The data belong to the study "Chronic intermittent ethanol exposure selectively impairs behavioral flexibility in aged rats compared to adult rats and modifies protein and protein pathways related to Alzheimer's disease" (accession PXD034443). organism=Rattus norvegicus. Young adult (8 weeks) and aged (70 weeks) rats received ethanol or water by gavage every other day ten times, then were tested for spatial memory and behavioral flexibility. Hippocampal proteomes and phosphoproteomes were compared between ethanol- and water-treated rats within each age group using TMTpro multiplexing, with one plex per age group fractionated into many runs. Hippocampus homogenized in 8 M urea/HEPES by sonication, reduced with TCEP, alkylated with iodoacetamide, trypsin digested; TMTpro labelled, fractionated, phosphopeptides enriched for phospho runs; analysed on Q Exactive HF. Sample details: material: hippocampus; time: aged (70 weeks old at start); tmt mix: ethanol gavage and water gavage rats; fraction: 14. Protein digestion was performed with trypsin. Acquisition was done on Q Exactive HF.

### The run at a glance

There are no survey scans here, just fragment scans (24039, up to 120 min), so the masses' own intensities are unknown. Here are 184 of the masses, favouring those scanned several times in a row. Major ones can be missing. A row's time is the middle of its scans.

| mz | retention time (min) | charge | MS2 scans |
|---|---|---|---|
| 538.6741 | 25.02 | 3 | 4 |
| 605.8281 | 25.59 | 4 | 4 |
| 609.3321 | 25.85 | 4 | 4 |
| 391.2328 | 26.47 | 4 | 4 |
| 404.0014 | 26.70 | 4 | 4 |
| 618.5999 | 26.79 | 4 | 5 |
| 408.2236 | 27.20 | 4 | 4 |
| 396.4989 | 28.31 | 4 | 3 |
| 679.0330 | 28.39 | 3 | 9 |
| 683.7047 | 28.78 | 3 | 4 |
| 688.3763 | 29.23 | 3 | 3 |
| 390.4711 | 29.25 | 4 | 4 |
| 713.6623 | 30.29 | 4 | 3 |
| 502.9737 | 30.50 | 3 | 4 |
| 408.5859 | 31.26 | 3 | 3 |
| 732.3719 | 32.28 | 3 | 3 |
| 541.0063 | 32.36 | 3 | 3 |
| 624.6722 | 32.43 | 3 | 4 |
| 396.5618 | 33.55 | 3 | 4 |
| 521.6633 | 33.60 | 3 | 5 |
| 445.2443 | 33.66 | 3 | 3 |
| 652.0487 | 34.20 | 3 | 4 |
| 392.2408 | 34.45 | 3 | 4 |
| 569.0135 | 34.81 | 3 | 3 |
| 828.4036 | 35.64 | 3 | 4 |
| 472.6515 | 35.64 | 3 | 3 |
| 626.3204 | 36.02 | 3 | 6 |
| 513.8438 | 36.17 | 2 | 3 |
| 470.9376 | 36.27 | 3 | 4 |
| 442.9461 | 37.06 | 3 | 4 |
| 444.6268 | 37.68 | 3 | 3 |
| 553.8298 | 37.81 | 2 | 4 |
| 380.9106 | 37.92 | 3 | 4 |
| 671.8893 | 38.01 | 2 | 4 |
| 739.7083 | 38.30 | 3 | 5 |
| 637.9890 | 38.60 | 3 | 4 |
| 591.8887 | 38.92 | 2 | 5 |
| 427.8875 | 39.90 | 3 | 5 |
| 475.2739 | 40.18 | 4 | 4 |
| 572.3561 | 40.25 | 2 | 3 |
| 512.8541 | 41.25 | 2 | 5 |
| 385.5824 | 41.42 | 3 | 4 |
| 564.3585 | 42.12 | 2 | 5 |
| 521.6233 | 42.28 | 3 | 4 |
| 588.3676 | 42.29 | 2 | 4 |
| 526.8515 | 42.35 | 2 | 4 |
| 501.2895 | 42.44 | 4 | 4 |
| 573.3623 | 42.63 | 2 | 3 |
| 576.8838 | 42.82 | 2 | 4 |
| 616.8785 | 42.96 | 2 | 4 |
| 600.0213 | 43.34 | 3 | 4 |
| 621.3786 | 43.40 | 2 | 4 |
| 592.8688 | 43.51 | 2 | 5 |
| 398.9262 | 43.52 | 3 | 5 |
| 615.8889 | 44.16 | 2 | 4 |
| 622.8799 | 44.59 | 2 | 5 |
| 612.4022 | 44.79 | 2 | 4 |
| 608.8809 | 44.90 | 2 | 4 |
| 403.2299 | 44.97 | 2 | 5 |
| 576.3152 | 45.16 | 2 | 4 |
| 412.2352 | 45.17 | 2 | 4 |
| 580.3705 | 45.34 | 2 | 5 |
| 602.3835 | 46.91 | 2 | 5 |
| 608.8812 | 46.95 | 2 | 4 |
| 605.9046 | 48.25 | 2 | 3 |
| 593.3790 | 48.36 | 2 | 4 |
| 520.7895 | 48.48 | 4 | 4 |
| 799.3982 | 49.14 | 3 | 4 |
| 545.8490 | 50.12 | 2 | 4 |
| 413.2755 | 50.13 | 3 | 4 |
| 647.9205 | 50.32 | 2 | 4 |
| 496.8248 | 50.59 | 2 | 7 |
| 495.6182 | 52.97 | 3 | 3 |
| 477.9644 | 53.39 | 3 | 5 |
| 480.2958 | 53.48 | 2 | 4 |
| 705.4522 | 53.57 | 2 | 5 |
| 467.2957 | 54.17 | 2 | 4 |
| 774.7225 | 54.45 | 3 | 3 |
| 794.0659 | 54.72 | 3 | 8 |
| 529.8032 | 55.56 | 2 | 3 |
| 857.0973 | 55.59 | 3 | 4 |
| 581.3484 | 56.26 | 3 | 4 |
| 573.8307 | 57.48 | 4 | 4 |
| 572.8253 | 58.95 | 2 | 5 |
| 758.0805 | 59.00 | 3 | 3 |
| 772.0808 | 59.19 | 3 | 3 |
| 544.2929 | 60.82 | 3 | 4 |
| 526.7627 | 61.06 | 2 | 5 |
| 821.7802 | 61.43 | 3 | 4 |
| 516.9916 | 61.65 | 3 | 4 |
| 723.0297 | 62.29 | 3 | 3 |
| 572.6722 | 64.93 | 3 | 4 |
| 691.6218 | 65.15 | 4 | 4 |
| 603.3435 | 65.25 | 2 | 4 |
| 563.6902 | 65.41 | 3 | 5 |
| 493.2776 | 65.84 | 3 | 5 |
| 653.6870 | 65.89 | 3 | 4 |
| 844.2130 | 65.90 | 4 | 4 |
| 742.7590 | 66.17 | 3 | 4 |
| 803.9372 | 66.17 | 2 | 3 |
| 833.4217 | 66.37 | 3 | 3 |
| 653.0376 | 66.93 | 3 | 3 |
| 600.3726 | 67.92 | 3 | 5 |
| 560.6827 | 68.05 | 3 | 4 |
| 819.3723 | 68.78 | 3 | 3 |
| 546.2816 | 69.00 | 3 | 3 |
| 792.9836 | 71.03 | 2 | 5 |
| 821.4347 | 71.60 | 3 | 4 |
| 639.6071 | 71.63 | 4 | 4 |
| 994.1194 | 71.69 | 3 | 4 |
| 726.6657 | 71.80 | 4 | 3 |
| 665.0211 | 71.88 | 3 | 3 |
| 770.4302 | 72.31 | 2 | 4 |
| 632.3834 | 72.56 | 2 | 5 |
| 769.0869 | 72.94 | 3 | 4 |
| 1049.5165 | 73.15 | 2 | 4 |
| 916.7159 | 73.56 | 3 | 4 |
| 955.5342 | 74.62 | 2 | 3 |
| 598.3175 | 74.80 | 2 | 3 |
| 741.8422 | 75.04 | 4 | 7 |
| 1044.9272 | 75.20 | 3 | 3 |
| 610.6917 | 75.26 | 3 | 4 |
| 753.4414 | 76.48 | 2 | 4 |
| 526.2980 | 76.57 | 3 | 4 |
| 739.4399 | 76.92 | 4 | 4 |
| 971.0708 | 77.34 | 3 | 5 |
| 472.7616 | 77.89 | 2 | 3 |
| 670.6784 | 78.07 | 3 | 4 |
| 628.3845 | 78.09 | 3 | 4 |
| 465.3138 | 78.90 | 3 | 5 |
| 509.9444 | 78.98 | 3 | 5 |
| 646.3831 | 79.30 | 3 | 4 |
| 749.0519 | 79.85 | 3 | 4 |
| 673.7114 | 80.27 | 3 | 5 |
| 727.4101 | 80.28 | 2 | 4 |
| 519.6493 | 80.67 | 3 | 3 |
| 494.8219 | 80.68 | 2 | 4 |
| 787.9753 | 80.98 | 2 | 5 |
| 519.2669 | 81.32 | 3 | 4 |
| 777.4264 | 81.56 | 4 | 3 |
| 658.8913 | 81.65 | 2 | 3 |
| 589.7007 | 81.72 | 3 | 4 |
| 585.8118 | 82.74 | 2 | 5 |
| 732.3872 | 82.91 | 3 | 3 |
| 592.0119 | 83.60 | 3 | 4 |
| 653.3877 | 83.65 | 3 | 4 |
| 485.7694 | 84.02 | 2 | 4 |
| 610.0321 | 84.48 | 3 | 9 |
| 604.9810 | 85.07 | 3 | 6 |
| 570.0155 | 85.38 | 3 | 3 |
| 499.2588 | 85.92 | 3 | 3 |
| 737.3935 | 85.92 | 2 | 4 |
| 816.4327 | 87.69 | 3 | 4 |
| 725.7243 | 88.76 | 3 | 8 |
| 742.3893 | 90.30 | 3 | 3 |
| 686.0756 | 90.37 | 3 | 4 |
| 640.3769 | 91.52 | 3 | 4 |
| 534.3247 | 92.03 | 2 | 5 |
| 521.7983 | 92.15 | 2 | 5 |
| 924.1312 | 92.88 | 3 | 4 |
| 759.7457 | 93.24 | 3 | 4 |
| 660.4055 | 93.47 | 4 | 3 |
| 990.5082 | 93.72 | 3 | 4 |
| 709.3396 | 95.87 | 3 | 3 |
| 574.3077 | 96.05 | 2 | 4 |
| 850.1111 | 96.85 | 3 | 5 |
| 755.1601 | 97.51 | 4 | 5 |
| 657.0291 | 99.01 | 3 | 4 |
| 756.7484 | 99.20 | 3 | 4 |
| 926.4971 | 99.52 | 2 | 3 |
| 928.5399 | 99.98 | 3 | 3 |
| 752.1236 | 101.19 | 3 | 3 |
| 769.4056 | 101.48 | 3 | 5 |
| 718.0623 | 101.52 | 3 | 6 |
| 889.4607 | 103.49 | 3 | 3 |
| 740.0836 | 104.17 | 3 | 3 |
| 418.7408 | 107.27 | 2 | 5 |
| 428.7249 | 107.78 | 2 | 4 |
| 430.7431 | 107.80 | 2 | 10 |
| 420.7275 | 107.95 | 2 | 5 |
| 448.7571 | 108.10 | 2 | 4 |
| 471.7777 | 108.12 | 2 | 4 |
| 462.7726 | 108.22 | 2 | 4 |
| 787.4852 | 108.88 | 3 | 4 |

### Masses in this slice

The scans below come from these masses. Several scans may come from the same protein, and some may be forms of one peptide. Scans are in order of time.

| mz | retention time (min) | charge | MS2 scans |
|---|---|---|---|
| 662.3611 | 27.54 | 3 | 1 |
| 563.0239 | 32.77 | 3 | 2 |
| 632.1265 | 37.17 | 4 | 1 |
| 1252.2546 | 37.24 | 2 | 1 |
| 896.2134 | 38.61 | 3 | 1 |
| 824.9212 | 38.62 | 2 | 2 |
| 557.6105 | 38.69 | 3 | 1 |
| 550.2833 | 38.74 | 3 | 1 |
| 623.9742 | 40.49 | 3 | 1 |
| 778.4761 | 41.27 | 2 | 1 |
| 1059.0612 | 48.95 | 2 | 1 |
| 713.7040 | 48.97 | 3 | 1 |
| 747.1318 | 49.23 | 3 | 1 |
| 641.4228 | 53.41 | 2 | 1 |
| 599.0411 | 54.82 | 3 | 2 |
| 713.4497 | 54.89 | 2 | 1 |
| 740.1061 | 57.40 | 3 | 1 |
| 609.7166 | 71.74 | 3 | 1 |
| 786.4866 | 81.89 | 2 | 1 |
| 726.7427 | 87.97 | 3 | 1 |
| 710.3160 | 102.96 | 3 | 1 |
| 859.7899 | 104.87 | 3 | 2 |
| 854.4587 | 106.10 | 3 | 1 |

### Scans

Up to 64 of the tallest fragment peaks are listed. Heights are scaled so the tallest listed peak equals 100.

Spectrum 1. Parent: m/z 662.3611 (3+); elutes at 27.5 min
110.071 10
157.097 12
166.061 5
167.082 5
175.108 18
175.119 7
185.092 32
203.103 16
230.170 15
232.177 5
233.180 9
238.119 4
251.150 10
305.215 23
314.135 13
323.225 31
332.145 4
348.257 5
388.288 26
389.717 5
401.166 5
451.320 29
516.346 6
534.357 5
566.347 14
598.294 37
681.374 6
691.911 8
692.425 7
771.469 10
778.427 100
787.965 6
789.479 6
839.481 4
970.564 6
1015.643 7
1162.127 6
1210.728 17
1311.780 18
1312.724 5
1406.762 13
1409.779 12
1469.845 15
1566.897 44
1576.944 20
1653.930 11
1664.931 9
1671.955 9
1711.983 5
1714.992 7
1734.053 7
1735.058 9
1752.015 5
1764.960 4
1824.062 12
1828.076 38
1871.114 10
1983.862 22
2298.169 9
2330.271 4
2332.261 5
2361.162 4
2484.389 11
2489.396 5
Likeliest peptide: TTESPSATK[TMTpro]PDDK[TMTpro]
Match probability: 99%
Protein: Microtubule-associated protein 6 (Map6, Q63560)
Peak assignments: y1 (451.320); y2 (566.347); y3 (681.374); y4 (778.427); y4(2+) (389.717); y5 (1210.728); y6 (1311.780); y7(2+) (691.911); y8 (1469.845); y9 (1566.897); y10 (1653.930); b2 (203.103); b3 (332.145); y11-H2O (1764.960); b2-H2O (185.092); b3-H2O (314.135); b4-H2O (401.166); a2 (175.108); internal-TK[TMTpro]-H2O (516.346); internal-TK[TMTpro] (534.357); internal-SATK[TMTpro] (692.425); internal-PSATK[TMTpro] (789.479); tag ion (305.215)

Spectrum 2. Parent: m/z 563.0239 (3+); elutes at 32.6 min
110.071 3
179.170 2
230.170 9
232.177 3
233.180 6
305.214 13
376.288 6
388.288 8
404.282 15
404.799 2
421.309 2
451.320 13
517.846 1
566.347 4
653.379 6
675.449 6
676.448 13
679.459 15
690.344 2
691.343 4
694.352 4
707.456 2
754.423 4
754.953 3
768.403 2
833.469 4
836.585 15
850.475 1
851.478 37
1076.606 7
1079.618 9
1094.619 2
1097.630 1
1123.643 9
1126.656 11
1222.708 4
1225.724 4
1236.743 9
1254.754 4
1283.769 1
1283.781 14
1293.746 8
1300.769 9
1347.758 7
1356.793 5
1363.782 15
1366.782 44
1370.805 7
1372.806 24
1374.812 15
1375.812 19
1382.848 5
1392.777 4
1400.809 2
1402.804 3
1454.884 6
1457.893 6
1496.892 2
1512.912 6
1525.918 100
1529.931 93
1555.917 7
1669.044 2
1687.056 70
Likeliest peptide: [TMTpro]-VK[TMTpro]PTSDK[TMTpro]
Match probability: 99%
Protein: Microtubule-associated protein 6 (Map6, Q63560)
Peak assignments: y1 (451.320); y2 (566.347); y3 (653.379); y4 (754.423); y5 (851.478); y6 (1283.781); b1 (404.282); b2 (836.585); b4(2+) (517.846); b6 (1236.743); y5-H2O (833.469); a1 (376.288); precursor (1687.056); tag ion (305.214)

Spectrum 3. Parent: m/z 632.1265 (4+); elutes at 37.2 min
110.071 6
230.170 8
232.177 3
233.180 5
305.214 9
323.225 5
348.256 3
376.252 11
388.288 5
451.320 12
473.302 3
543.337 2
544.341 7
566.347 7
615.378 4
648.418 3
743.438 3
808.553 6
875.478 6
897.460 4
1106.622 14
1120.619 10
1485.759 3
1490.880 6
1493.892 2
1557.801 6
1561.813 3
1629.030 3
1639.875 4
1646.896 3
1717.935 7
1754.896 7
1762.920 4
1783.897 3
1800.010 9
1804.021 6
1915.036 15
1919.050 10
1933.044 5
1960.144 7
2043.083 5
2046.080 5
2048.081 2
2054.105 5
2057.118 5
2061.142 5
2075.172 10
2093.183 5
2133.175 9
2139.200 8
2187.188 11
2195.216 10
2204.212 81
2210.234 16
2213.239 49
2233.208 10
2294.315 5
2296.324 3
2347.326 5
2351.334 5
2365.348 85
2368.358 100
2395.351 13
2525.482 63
Likeliest peptide: [TMTpro]-AK[TMTpro]PQYK[TMTpro]PPDDK[TMTpro] + a sodium ion in place of a proton (+21.982 Da) (site open)
Match probability: 40%
Protein: Microtubule-associated protein 6 (Map6, Q63560), if the peptide is right
Peak assignments: y1 (451.320); y2 (566.347); y5 (897.460); y9 (1717.935); b1 (376.252); b2 (808.553); b6 (1629.030); b9 (1960.144); b10 (2075.172); a1 (348.256); precursor (2525.482); tag ion (305.214)

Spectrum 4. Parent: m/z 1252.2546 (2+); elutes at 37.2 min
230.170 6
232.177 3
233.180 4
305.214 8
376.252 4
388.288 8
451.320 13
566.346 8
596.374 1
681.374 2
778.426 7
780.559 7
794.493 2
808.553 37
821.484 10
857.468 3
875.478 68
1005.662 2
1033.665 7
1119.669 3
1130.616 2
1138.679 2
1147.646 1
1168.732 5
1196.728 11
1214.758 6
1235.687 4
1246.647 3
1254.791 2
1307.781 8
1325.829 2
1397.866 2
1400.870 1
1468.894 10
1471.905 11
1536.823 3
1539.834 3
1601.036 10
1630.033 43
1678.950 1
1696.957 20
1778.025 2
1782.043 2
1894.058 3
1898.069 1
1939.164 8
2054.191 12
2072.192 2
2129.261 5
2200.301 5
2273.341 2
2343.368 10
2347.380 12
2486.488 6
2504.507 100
Likeliest peptide: [TMTpro]-AK[TMTpro]PQYK[TMTpro]PPDDK[TMTpro]
Match probability: 99%
Protein: Microtubule-associated protein 6 (Map6, Q63560)
Peak assignments: y1 (451.320); y2 (566.346); y3 (681.374); y4 (778.426); y5 (875.478); y6 (1307.781); b1 (376.252); b2 (808.553); b4 (1033.665); b5 (1196.728); y5-H2O (857.468); a2 (780.559); a5 (1168.732); internal-K[TMTpro]PQY (821.484); tag ion (305.214)

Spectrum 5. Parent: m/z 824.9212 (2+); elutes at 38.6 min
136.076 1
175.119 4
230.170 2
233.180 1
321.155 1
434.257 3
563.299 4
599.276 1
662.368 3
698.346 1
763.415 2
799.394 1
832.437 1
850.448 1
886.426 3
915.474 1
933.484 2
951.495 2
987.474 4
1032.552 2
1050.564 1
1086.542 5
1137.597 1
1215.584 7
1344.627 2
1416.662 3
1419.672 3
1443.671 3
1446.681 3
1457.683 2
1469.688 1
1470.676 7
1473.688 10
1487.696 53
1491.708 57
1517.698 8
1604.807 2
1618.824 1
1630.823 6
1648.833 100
Likeliest peptide: [TMTpro]-EEVTSTVSSSYR
Match probability: 99%
Protein: Microtubule-associated protein 6 (Map6, Q63560)
Peak assignments: y1 (175.119); y5 (599.276); y6 (698.346); y7 (799.394); y8 (886.426); y9 (987.474); y10 (1086.542); y11 (1215.584); b1 (434.257); b2 (563.299); b3 (662.368); b4 (763.415); b5 (850.448); b6 (951.495); b7 (1050.564); b8 (1137.597); y2-NH3 (321.155); b5-H2O (832.437); b6-H2O (933.484); b7-H2O (1032.552); precursor (1648.833); immonium Y (136.076)

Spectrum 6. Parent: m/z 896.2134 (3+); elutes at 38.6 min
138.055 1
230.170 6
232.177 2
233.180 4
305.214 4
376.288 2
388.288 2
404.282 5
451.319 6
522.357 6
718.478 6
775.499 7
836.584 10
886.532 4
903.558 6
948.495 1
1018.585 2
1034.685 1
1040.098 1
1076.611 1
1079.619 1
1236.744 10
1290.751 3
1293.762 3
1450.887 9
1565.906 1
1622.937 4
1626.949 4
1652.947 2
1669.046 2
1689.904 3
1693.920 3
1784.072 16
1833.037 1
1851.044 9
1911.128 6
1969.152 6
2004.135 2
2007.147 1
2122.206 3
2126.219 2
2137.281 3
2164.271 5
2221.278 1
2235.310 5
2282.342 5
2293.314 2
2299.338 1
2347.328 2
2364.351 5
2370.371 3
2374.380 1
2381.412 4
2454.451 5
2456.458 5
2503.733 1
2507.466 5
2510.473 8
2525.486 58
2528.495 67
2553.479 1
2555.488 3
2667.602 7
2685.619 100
Against scan 2, the neutral mass is about 999.57 Da heavier. The peaks in common include scan 2's b1, b2, b6 and y1. Moved by the same mass: that scan's y2 to 1565.906 (y9 here), y3 to 1652.947 (y10 here), y5 to 1851.044 (y12 here).
Likeliest peptide: [TMTpro]-VK[TMTpro]PTSDK[TMTpro]N[Deamidated]QGPVAK[TMTpro]
Match probability: 99%
Protein: Microtubule-associated protein 6 (Map6, Q63560)
Peak assignments: y1 (451.319); y2 (522.357); y4 (718.478); y5 (775.499); y6 (903.558); y7 (1018.585); y8 (1450.887); y9 (1565.906); y10 (1652.947); y12 (1851.044); b1 (404.282); b2 (836.584); b4 (1034.685); b6 (1236.744); b7 (1669.046); b8 (1784.072); b10 (1969.152); y6-NH3 (886.532); y12-H2O (1833.037); a1 (376.288); internal-PTSDK[TMTpro]N[Deamidated] (948.495); tag ion (305.214)

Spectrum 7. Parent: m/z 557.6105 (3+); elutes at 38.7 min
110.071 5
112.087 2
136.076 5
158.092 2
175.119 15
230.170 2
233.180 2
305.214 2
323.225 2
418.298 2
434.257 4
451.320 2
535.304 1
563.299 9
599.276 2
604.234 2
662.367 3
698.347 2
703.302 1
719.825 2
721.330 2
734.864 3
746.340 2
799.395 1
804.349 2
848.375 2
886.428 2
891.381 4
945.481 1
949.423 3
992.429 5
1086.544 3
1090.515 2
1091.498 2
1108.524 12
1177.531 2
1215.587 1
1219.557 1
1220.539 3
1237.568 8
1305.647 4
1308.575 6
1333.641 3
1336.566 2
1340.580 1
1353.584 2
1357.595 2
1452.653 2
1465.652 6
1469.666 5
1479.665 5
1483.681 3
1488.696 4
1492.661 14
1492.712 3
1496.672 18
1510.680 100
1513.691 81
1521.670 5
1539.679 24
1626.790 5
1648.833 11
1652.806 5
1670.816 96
Likeliest peptide: no peptide assigned

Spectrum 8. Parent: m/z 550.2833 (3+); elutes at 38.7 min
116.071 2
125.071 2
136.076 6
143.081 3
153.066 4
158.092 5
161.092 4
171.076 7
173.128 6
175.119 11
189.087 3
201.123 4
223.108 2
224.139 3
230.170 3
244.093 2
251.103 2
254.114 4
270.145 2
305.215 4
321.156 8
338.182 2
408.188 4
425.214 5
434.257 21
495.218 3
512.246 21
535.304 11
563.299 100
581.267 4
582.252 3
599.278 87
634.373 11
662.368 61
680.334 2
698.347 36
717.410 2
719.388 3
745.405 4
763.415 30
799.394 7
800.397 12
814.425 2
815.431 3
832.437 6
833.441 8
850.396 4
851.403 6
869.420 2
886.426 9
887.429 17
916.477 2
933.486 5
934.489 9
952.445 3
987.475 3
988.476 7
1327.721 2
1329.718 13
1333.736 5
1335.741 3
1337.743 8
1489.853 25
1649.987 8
The same neutral mass as scan 5, at another charge and at about the same time. Recurring here: scan 5's b3, b4, y1, y5, y6, y7, y8 and y9.
Likeliest peptide: [TMTpro]-EEVTSTVSSSYR
Match probability: 99%
Protein: Microtubule-associated protein 6 (Map6, Q63560)
Peak assignments: y1 (175.119); y2 (338.182); y3 (425.214); y4 (512.246); y5 (599.278); y6 (698.347); y7 (799.394); y8 (886.426); y9 (987.475); b1 (434.257); b2 (563.299); b3 (662.368); b4 (763.415); y1-NH3 (158.092); y2-NH3 (321.156); y3-NH3 (408.188); y4-NH3 (495.218); y5-H2O (581.267); y5-NH3 (582.252); y6-H2O (680.334); b4-H2O (745.405); b5-H2O (832.437); b6-H2O (933.486); a2 (535.304); a3 (634.373); internal-TS-CO (161.092); internal-TS-H2O (171.076); internal-VT-CO (173.128); internal-TS (189.087); internal-VT (201.123); internal-SY-CO (223.108); internal-SY (251.103); immonium Y (136.076); tag ion (305.215)

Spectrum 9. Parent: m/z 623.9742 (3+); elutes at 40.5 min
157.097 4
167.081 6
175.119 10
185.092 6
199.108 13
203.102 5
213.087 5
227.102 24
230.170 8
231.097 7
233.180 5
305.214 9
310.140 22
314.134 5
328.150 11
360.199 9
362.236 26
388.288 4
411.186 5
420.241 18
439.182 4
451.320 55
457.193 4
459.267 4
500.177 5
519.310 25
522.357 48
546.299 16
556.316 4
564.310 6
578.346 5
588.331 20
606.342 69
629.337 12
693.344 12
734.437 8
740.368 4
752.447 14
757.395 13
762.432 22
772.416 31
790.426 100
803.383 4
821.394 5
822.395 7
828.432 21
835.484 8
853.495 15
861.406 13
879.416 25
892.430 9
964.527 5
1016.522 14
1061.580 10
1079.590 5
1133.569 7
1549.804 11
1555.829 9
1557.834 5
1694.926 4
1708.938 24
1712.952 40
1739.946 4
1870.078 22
Likeliest peptide: [TMTpro]-GW[Oxidation]EEGVAQM[Oxidation]SVGQR
Match probability: 90%
Protein: Peptidyl-prolyl cis-trans isomerase FKBP1A (Fkbp1a, Q62658)
Peak assignments: y1 (175.119); y3 (360.199); y4 (459.267); y5 (546.299); y7 (821.394); y8 (892.430); b1 (362.236); b2 (564.310); b4 (822.395); b5 (879.416); y6-CH4SO (629.337); y7-CH4SO (757.395); y7-H2O (803.383); y8-CH4SO (828.432); b5-H2O (861.406); tag ion (305.214)

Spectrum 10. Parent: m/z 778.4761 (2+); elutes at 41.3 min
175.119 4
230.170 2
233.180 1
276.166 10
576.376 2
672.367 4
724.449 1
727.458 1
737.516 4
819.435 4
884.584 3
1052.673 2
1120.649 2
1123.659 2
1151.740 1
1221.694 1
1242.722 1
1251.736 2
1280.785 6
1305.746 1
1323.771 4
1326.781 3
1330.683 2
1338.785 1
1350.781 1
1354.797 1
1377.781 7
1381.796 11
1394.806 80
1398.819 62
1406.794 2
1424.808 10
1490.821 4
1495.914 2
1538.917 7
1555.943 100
Likeliest peptide: [TMTpro]-K[TMTpro]FPAVETR
Match probability: 90%
Protein: Nck-associated protein 1 (Nckap1, P55161)
Peak assignments: y1 (175.119); y2 (276.166); y6 (672.367); y7 (819.435); b1 (737.516); b2 (884.584); b4 (1052.673); b5 (1151.740); b5(2+) (576.376); b6 (1280.785); precursor (1555.943)

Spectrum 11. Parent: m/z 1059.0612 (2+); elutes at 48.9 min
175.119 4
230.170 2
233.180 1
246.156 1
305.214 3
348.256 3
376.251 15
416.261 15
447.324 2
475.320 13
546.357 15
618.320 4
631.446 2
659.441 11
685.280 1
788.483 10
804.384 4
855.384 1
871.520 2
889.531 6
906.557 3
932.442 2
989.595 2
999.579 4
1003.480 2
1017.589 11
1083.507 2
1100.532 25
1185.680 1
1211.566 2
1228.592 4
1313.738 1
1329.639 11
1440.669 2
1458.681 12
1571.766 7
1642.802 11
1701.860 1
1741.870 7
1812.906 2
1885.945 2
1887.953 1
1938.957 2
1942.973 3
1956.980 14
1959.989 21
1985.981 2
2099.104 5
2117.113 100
Likeliest peptide: [TMTpro]-AVAIETQPAQGESDAVAR
Match probability: 99%
Protein: Microtubule-associated protein 6 (Map6, Q63560)
Peak assignments: y1 (175.119); y2 (246.156); y4 (416.261); y6 (618.320); y8 (804.384); y9 (932.442); y10 (1003.480); y11 (1100.532); y12 (1228.592); y13 (1329.639); y14 (1458.681); y15 (1571.766); y16 (1642.802); y17 (1741.870); b1 (376.251); b2 (475.320); b3 (546.357); b4 (659.441); b5 (788.483); b6 (889.531); b7 (1017.589); b9 (1185.680); b10 (1313.738); b14 (1701.860); y11-NH3 (1083.507); y12-NH3 (1211.566); y14-H2O (1440.669); b6-H2O (871.520); b7-H2O (999.579); a1 (348.256); a2 (447.324); a4 (631.446); a7 (989.595); precursor (2117.113); tag ion (305.214)

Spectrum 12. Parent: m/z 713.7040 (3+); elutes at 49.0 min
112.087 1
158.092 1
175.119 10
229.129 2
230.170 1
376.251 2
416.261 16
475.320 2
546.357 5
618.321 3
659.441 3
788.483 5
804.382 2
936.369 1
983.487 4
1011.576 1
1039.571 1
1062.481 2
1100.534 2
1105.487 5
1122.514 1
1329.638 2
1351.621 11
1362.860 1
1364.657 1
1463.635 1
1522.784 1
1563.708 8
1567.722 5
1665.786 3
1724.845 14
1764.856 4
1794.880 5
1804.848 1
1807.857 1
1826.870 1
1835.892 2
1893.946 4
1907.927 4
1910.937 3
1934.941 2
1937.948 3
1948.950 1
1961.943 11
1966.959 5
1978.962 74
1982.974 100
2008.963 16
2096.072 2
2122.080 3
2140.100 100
Likeliest peptide: [TMTpro]-AVAIETQPAQGESDAVAR + a sodium ion in place of a proton (+21.982 Da) (site open)
Match probability: 40%
Protein: Microtubule-associated protein 6 (Map6, Q63560), if the peptide is right
Peak assignments: y1 (175.119); y4 (416.261); y6 (618.321); y8 (804.382); y11 (1100.534); y13 (1329.638); b1 (376.251); b2 (475.320); b3 (546.357); b4 (659.441); b7 (1039.571); b15 (1794.880); b16 (1893.946); y1-NH3 (158.092); y2-NH3 (229.129); y14-NH3 (1463.635); a7 (1011.576); immonium R-NH3 (112.087)

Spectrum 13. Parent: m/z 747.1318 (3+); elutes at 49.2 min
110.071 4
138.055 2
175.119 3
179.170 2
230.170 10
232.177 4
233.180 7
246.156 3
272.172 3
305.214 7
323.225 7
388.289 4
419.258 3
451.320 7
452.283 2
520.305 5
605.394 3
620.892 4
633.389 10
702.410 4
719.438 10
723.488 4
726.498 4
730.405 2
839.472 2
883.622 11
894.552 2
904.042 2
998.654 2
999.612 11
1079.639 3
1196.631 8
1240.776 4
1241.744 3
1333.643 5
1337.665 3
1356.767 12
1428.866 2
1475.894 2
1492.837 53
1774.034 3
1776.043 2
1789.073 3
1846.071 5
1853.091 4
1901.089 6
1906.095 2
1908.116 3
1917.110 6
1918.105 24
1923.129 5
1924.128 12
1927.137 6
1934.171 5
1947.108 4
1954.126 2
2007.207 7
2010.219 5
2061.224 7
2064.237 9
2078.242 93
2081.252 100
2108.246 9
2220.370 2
Likeliest peptide: [TMTpro]-FK[TMTpro]DLEDK[TMTpro]K[TMTpro]
Match probability: 90%
Protein: Ubiquitin carboxyl-terminal hydrolase (Usp14, Q5U2N2)
Peak assignments: y1 (451.320); y2 (883.622); y3 (998.654); y5 (1240.776); y5(2+) (620.892); y7(2+) (894.552); b1 (452.283); b3 (999.612); b5 (1241.744); b6 (1356.767); b7 (1789.073); tag ion (305.214)

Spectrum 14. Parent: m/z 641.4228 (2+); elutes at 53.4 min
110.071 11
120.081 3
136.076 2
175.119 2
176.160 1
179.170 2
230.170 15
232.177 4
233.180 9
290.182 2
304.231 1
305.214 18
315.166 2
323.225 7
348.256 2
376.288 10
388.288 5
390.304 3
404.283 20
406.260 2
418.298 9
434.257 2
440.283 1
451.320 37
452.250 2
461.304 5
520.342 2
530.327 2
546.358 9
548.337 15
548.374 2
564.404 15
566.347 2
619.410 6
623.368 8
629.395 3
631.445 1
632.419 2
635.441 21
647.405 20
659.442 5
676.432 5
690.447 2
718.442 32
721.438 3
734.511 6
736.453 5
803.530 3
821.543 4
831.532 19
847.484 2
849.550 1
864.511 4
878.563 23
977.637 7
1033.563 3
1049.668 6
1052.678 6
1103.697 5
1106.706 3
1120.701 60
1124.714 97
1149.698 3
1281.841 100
Likeliest peptide: [TMTpro]-VGSVAIK[TMTpro]
Match probability: 99%
Protein: Sphingomyelin phosphodiesterase (Smpd1, Q5XIA6)
Peak assignments: y1 (451.320); y2 (564.404); y3 (635.441); y4 (734.511); y5 (821.543); y6 (878.563); b1 (404.283); b2 (461.304); b3 (548.337); b4 (647.405); b5 (718.442); b6 (831.532); y5-H2O (803.530); b3-H2O (530.327); b4-H2O (629.395); a1 (376.288); a3 (520.342); a4 (619.410); a5 (690.447); precursor-H2O(2+) (632.419); precursor (1281.841); internal-GSVA (315.166); tag ion (305.214)

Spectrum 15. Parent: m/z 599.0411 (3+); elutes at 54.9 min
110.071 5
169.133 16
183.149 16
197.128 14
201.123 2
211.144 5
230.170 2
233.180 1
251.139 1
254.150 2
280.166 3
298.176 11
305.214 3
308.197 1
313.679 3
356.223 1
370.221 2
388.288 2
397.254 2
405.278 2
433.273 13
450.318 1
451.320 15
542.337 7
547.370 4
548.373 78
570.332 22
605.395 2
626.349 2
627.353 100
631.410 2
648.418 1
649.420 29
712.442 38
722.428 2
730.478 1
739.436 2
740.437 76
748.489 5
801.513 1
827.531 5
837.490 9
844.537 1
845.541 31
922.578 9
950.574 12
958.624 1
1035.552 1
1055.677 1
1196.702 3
Likeliest peptide: [TMTpro]-QHGIPIPVTPK[TMTpro]
Match probability: 99%
Protein: Argininosuccinate synthase (Ass1, P09034)
Peak assignments: y1 (451.320); y2 (548.373); y3 (649.420); y4 (748.489); y5 (845.541); y6 (958.624); y7 (1055.677); b1 (433.273); b2 (570.332); b3 (627.353); b4 (740.437); b5 (837.490); b6 (950.574); y3-H2O (631.410); y4-H2O (730.478); y5-H2O (827.531); b4-H2O (722.428); a1 (405.278); a2 (542.337); a4 (712.442); a6 (922.578); internal-PV-CO (169.133); internal-IP-CO (183.149); internal-PV (197.128); internal-VT (201.123); internal-IP (211.144); internal-PVT-H2O (280.166); internal-PVT (298.176); internal-PIP (308.197); immonium H (110.071); tag ion (305.214)

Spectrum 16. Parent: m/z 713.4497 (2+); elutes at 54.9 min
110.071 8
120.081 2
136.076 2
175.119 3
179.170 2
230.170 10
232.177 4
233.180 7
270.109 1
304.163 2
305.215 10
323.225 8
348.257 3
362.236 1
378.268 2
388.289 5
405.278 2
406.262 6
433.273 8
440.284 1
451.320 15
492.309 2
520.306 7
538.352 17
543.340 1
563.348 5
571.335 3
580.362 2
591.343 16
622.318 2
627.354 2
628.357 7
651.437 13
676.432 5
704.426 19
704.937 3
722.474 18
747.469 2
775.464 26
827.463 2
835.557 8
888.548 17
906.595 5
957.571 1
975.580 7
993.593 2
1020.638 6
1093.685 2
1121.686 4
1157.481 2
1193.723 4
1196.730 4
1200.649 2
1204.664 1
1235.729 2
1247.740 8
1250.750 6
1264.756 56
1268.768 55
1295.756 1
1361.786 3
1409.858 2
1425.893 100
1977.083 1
Likeliest peptide: [TMTpro]-TNALALSK[TMTpro]
Match probability: 99%
Protein: Ankyrin repeat domain 34B (Ankrd34b, D3ZKP1)
Peak assignments: y1 (451.320); y2 (538.352); y3 (651.437); y4 (722.474); y5 (835.557); y6 (906.595); y7 (1020.638); b1 (406.262); b2 (520.306); b3 (591.343); b4 (704.426); b5 (775.464); b6 (888.548); b7 (975.580); b7-H2O (957.571); a1 (378.268); a2 (492.309); a3 (563.348); a4 (676.432); a5 (747.469); precursor-NH3(2+) (704.937); precursor (1425.893); tag ion (305.215)

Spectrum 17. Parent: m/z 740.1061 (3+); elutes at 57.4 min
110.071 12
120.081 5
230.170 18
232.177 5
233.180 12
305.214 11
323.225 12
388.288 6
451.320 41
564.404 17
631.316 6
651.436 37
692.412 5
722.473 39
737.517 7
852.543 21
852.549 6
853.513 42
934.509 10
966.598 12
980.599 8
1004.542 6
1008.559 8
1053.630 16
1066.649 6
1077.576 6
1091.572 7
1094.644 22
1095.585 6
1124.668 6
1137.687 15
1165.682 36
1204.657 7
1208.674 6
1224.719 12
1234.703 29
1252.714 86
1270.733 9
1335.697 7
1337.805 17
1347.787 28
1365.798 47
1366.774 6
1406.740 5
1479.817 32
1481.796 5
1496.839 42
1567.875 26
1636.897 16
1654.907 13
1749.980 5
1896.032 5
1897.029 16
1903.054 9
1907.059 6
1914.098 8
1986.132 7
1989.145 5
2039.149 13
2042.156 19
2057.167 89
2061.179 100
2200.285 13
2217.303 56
Likeliest peptide: [TMTpro]-K[TMTpro]DQNASIMASLK[TMTpro]
Match probability: 99%
Protein: Microtubule-associated protein 6 (Map6, Q63560)
Peak assignments: y1 (451.320); y2 (564.404); y3 (651.436); y4 (722.473); y5 (853.513); y6 (966.598); y7 (1053.630); y8 (1124.668); y10 (1366.774); y11 (1481.796); b1 (737.517); b2 (852.543); b3 (980.599); b4 (1094.644); b5 (1165.682); b6 (1252.714); b7 (1365.798); b8 (1496.839); b9 (1567.875); b10 (1654.907); b6-H2O (1234.703); b7-H2O (1347.787); b8-NH3 (1479.817); b10-H2O (1636.897); b11-H2O (1749.980); a4 (1066.649); a5 (1137.687); a6 (1224.719); a7 (1337.805); tag ion (305.214)

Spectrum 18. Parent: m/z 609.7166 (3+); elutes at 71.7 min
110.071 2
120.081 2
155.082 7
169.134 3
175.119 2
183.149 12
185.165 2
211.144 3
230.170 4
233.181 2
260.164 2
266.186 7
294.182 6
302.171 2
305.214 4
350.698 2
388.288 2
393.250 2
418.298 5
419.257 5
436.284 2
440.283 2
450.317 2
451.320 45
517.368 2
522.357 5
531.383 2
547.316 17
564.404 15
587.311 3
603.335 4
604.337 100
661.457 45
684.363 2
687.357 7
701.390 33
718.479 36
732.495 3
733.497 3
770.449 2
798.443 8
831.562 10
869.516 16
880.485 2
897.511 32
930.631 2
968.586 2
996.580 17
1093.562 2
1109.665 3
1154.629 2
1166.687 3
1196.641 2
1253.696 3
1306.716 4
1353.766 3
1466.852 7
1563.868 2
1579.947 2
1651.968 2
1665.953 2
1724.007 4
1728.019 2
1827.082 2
Likeliest peptide: [TMTpro]-NQGPPVVLGPIK[TMTpro]
Match probability: 99%
Protein: Microtubule-associated protein 6 (Map6, Q63560)
Peak assignments: y1 (451.320); y2 (564.404); y3 (661.457); y4 (718.479); y5 (831.562); y6 (930.631); b1 (419.257); b2 (547.316); b3 (604.337); b4 (701.390); b5 (798.443); b6 (897.511); b7 (996.580); b8 (1109.665); b9 (1166.687); b3-NH3 (587.311); b4-NH3 (684.363); b6-NH3 (880.485); a5 (770.449); a6 (869.516); a7 (968.586); internal-GP (155.082); internal-PI-CO (183.149); internal-PI (211.144); internal-PPV (294.182); internal-PPVV (393.250); tag ion (305.214)

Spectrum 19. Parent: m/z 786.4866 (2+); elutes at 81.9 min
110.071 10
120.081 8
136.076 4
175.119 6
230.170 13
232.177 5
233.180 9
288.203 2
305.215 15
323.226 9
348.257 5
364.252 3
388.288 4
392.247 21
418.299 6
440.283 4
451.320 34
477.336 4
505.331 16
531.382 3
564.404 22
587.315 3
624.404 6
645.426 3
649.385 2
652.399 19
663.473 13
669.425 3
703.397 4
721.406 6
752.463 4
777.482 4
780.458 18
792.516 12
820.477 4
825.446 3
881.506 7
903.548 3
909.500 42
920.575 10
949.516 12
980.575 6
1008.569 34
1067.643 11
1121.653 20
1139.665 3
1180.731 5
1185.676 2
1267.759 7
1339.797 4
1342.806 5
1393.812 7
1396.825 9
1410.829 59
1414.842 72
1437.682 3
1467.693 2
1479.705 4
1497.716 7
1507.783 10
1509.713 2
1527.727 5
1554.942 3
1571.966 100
Likeliest peptide: [TMTpro]-SLFQEVLK[TMTpro]
Match probability: 99%
Protein: Transmembrane protein 177 (Tmem177, Q4KM93)
Peak assignments: y1 (451.320); y2 (564.404); y3 (663.473); y4 (792.516); y5 (920.575); y6 (1067.643); y7 (1180.731); b1 (392.247); b2 (505.331); b3 (652.399); b4 (780.458); b5 (909.500); b6 (1008.569); b7 (1121.653); y5-NH3 (903.548); a1 (364.252); a2 (477.336); a3 (624.404); a4 (752.463); a5 (881.506); a6 (980.575); precursor-H2O(2+) (777.482); precursor (1571.966); immonium F (120.081); tag ion (305.215)

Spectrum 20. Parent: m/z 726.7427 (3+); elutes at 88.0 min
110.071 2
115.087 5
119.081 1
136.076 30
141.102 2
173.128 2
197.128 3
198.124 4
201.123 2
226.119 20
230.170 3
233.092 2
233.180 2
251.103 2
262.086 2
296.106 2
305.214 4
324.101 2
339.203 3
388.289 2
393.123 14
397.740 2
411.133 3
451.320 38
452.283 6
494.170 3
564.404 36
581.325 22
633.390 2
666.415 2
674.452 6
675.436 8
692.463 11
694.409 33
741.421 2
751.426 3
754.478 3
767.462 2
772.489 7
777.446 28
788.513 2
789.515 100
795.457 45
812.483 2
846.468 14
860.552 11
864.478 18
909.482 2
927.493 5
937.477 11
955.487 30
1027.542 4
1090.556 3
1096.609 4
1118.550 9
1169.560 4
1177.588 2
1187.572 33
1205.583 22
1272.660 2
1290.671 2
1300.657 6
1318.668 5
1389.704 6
Likeliest peptide: [TMTpro]-FELTC[Carbamidomethyl]YSLAPQIK[TMTpro]
Match probability: 99%
Protein: Argininosuccinate synthase (Ass1, P09034)
Peak assignments: y1 (451.320); y2 (564.404); y3 (692.463); y4 (789.515); y5 (860.552); b1 (452.283); b2 (581.325); b3 (694.409); b4 (795.457); b5 (955.487); b6 (1118.550); b7 (1205.583); b8 (1318.668); b9 (1389.704); y3-H2O (674.452); y3-NH3 (675.436); y4-NH3 (772.489); b4-H2O (777.446); b5-H2O (937.477); b7-H2O (1187.572); b8-H2O (1300.657); a3 (666.415); a4 (767.462); a5 (927.493); a6 (1090.556); a7 (1177.588); a8 (1290.671); internal-SL-CO (173.128); internal-PQ-CO (198.124); internal-SL (201.123); internal-PQ (226.119); internal-YS-H2O (233.092); internal-YS (251.103); internal-TC[Carbamidomethyl] (262.086); internal-C[Carbamidomethyl]Y-CO (296.106); internal-C[Carbamidomethyl]Y (324.101); internal-PQI (339.203); internal-C[Carbamidomethyl]YS-H2O (393.123); internal-C[Carbamidomethyl]YS (411.133); immonium Y (136.076); tag ion (305.214)

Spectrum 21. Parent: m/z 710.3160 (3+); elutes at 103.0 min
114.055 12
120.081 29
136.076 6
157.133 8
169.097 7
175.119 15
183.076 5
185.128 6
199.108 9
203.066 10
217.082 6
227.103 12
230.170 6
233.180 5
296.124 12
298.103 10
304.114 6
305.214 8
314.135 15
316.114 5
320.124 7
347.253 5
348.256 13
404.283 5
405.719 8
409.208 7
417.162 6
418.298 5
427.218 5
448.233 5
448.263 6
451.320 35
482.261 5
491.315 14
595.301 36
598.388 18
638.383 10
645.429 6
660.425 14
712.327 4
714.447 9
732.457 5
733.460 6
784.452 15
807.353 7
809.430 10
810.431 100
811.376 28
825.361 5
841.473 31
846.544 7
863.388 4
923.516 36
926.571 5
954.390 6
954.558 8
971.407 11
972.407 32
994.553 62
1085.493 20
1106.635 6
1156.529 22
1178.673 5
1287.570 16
Likeliest peptide: [Acetyl]-ASDTPESLMALC[Carbamidomethyl]TDFC[Carbamidomethyl]LR
Match probability: 90%
Protein: Zyg-11 related, cell cycle regulator (Zer1, A0ABK0LLN4)
Peak assignments: y1 (175.119); y3 (448.233); y4 (595.301); y6 (811.376); y7 (971.407); b1 (114.055); b3 (316.114); b4 (417.162); b2-H2O (183.076); b3-H2O (298.103); b8-H2O (825.361); internal-DTP-H2O (296.124); internal-SDT (304.114); internal-DTP (314.135); internal-PESL (427.218); immonium F (120.081)

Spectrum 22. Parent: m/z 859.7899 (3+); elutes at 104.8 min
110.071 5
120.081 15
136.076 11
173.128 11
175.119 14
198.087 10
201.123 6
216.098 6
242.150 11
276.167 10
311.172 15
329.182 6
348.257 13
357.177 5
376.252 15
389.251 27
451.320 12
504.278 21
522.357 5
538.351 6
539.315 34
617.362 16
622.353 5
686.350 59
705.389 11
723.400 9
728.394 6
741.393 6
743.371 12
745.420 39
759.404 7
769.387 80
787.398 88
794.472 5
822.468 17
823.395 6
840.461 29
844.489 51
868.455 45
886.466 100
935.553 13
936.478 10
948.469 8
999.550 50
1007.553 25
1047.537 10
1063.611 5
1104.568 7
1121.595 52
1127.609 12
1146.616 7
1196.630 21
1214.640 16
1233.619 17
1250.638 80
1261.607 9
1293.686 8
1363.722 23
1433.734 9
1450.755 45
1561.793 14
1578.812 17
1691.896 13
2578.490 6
Likeliest peptide: [TMTpro]-AYM[Oxidation]TVLQSIENYVQIDITR
Match probability: 99%
Protein: a variant or close relative of Nck-associated protein 1 (Nckap1, P55161)
Peak assignments: y1 (175.119); y2 (276.167); y3 (389.251); y4 (504.278); y5 (617.362); y6 (745.420); y7 (844.489); y8 (1007.553); y9 (1121.595); y10 (1250.638); y11 (1363.722); y12 (1450.755); y13 (1578.812); y14 (1691.896); b1 (376.252); b2 (539.315); b3 (686.350); b4 (787.398); b5 (886.466); b6 (999.550); b7 (1127.609); b8 (1214.640); y6-NH3 (728.394); y9-NH3 (1104.568); y10-NH3 (1233.619); y12-NH3 (1433.734); y13-NH3 (1561.793); b3-CH4SO (622.353); b4-CH4SO (723.400); b4-H2O (769.387); b5-CH4SO (822.468); b5-H2O (868.455); b6-CH4SO (935.553); b7-CH4SO (1063.611); b8-H2O (1196.630); a1 (348.257); a4 (759.404); internal-TV-CO (173.128); internal-QS-H2O (198.087); internal-TV (201.123); internal-QS (216.098); internal-LQ (242.150); internal-LQS-H2O (311.172); internal-LQS (329.182); internal-IEN (357.177); immonium Y (136.076)

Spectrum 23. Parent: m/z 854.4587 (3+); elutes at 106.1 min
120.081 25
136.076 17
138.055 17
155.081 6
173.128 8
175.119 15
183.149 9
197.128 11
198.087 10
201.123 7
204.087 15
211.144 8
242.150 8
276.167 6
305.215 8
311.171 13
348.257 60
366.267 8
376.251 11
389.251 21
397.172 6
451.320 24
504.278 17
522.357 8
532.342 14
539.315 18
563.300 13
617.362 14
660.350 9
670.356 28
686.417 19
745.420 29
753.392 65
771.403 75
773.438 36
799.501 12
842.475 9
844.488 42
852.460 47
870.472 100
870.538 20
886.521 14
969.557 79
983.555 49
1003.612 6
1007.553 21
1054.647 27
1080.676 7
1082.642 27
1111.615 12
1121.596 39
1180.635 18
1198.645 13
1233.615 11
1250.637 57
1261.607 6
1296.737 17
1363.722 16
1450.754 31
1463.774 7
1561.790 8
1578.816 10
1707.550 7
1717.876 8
Against scan 22, the neutral mass is about 15.99 Da lighter. Shared peaks include scan 22's y6, y7, y8, y9, y10, y11, y12 and y13. Moved by the same mass: that scan's b3 to 670.356, b4 to 771.403, b5 to 870.472, b6 to 983.555, b7 to 1111.615.
Likeliest peptide: [TMTpro]-AYMTVLQSIENYVQIDITR
Match probability: 99%
Protein: a variant or close relative of Nck-associated protein 1 (Nckap1, P55161)
Peak assignments: y1 (175.119); y2 (276.167); y3 (389.251); y4 (504.278); y5 (617.362); y6 (745.420); y7 (844.488); y8 (1007.553); y9 (1121.596); y10 (1250.637); y11 (1363.722); y12 (1450.754); y13 (1578.816); b1 (376.251); b2 (539.315); b3 (670.356); b4 (771.403); b5 (870.472); b6 (983.555); b7 (1111.615); b8 (1198.645); b12 (1717.876); y10-NH3 (1233.615); y13-NH3 (1561.790); b4-H2O (753.392); b5-H2O (852.460); b8-H2O (1180.635); a1 (348.257); a5 (842.475); internal-TV-CO (173.128); internal-TV (201.123); internal-LQ (242.150); immonium Y (136.076); tag ion (305.215)

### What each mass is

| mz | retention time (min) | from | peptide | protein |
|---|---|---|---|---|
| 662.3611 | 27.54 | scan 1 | TTESPSATK[TMTpro]PDDK[TMTpro] | Map6 |
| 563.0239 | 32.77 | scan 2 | [TMTpro]-VK[TMTpro]PTSDK[TMTpro] | Map6 |
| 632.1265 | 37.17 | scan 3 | [TMTpro]-AK[TMTpro]PQYK[TMTpro]PPDDK[TMTpro] plus a sodium ion in place of a proton (+21.982 Da), site not determined (only a guess) | Map6, if the peptide is right |
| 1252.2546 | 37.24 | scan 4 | [TMTpro]-AK[TMTpro]PQYK[TMTpro]PPDDK[TMTpro] | Map6 |
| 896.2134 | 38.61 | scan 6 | [TMTpro]-VK[TMTpro]PTSDK[TMTpro]N[Deamidated]QGPVAK[TMTpro] | Map6 |
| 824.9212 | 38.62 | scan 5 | [TMTpro]-EEVTSTVSSSYR | Map6 |
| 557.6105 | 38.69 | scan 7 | not assigned | - |
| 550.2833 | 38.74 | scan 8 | [TMTpro]-EEVTSTVSSSYR | Map6 |
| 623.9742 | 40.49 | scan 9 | [TMTpro]-GW[Oxidation]EEGVAQM[Oxidation]SVGQR | Fkbp1a |
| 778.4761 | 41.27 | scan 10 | [TMTpro]-K[TMTpro]FPAVETR | Nckap1 |
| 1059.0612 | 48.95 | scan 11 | [TMTpro]-AVAIETQPAQGESDAVAR | Map6 |
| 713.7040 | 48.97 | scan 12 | [TMTpro]-AVAIETQPAQGESDAVAR with a sodium ion in place of a proton (+21.982 Da); the site is not settled (only a guess) | Map6, if the peptide is right |
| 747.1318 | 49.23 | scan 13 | [TMTpro]-FK[TMTpro]DLEDK[TMTpro]K[TMTpro] | Usp14 |
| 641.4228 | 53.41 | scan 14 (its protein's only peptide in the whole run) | [TMTpro]-VGSVAIK[TMTpro] | Smpd1 (rests on one peptide) |
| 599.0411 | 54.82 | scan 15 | [TMTpro]-QHGIPIPVTPK[TMTpro] | Ass1 |
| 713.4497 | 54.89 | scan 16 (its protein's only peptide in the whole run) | [TMTpro]-TNALALSK[TMTpro] | Ankrd34b (rests on one peptide) |
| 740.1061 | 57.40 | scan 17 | [TMTpro]-K[TMTpro]DQNASIMASLK[TMTpro] | Map6 |
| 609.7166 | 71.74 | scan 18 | [TMTpro]-NQGPPVVLGPIK[TMTpro] | Map6 |
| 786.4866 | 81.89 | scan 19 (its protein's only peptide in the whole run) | [TMTpro]-SLFQEVLK[TMTpro] | Tmem177 (rests on one peptide) |
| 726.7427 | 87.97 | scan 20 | [TMTpro]-FELTC[Carbamidomethyl]YSLAPQIK[TMTpro] | Ass1 |
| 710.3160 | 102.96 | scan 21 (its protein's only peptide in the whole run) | [Acetyl]-ASDTPESLMALC[Carbamidomethyl]TDFC[Carbamidomethyl]LR | Zer1 (rests on one peptide) |
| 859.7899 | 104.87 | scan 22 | [TMTpro]-AYM[Oxidation]TVLQSIENYVQIDITR | a variant or close relative of Nckap1 |
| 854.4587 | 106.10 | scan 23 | [TMTpro]-AYMTVLQSIENYVQIDITR | a variant or close relative of Nckap1 |

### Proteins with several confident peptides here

- Scans 1, 2, 4, 5, 6, 8, 11, 17 and 18: 8 peptides of Microtubule-associated protein 6 (Map6, Q63560). These scans cover residues 60-77, 466-477, 494-504, 587-599, 617-630, 790-801 and 875-886 of its 952 residues. Scans 3 and 12 may belong here too.
- Scans 10, 22 and 23: 2 peptides of Nck-associated protein 1 (Nckap1, P55161) or of its close relatives.
- Scans 15 and 20: 2 peptides of Argininosuccinate synthase (Ass1, P09034). These scans cover residues 128-140 and 166-176 of its 412 residues.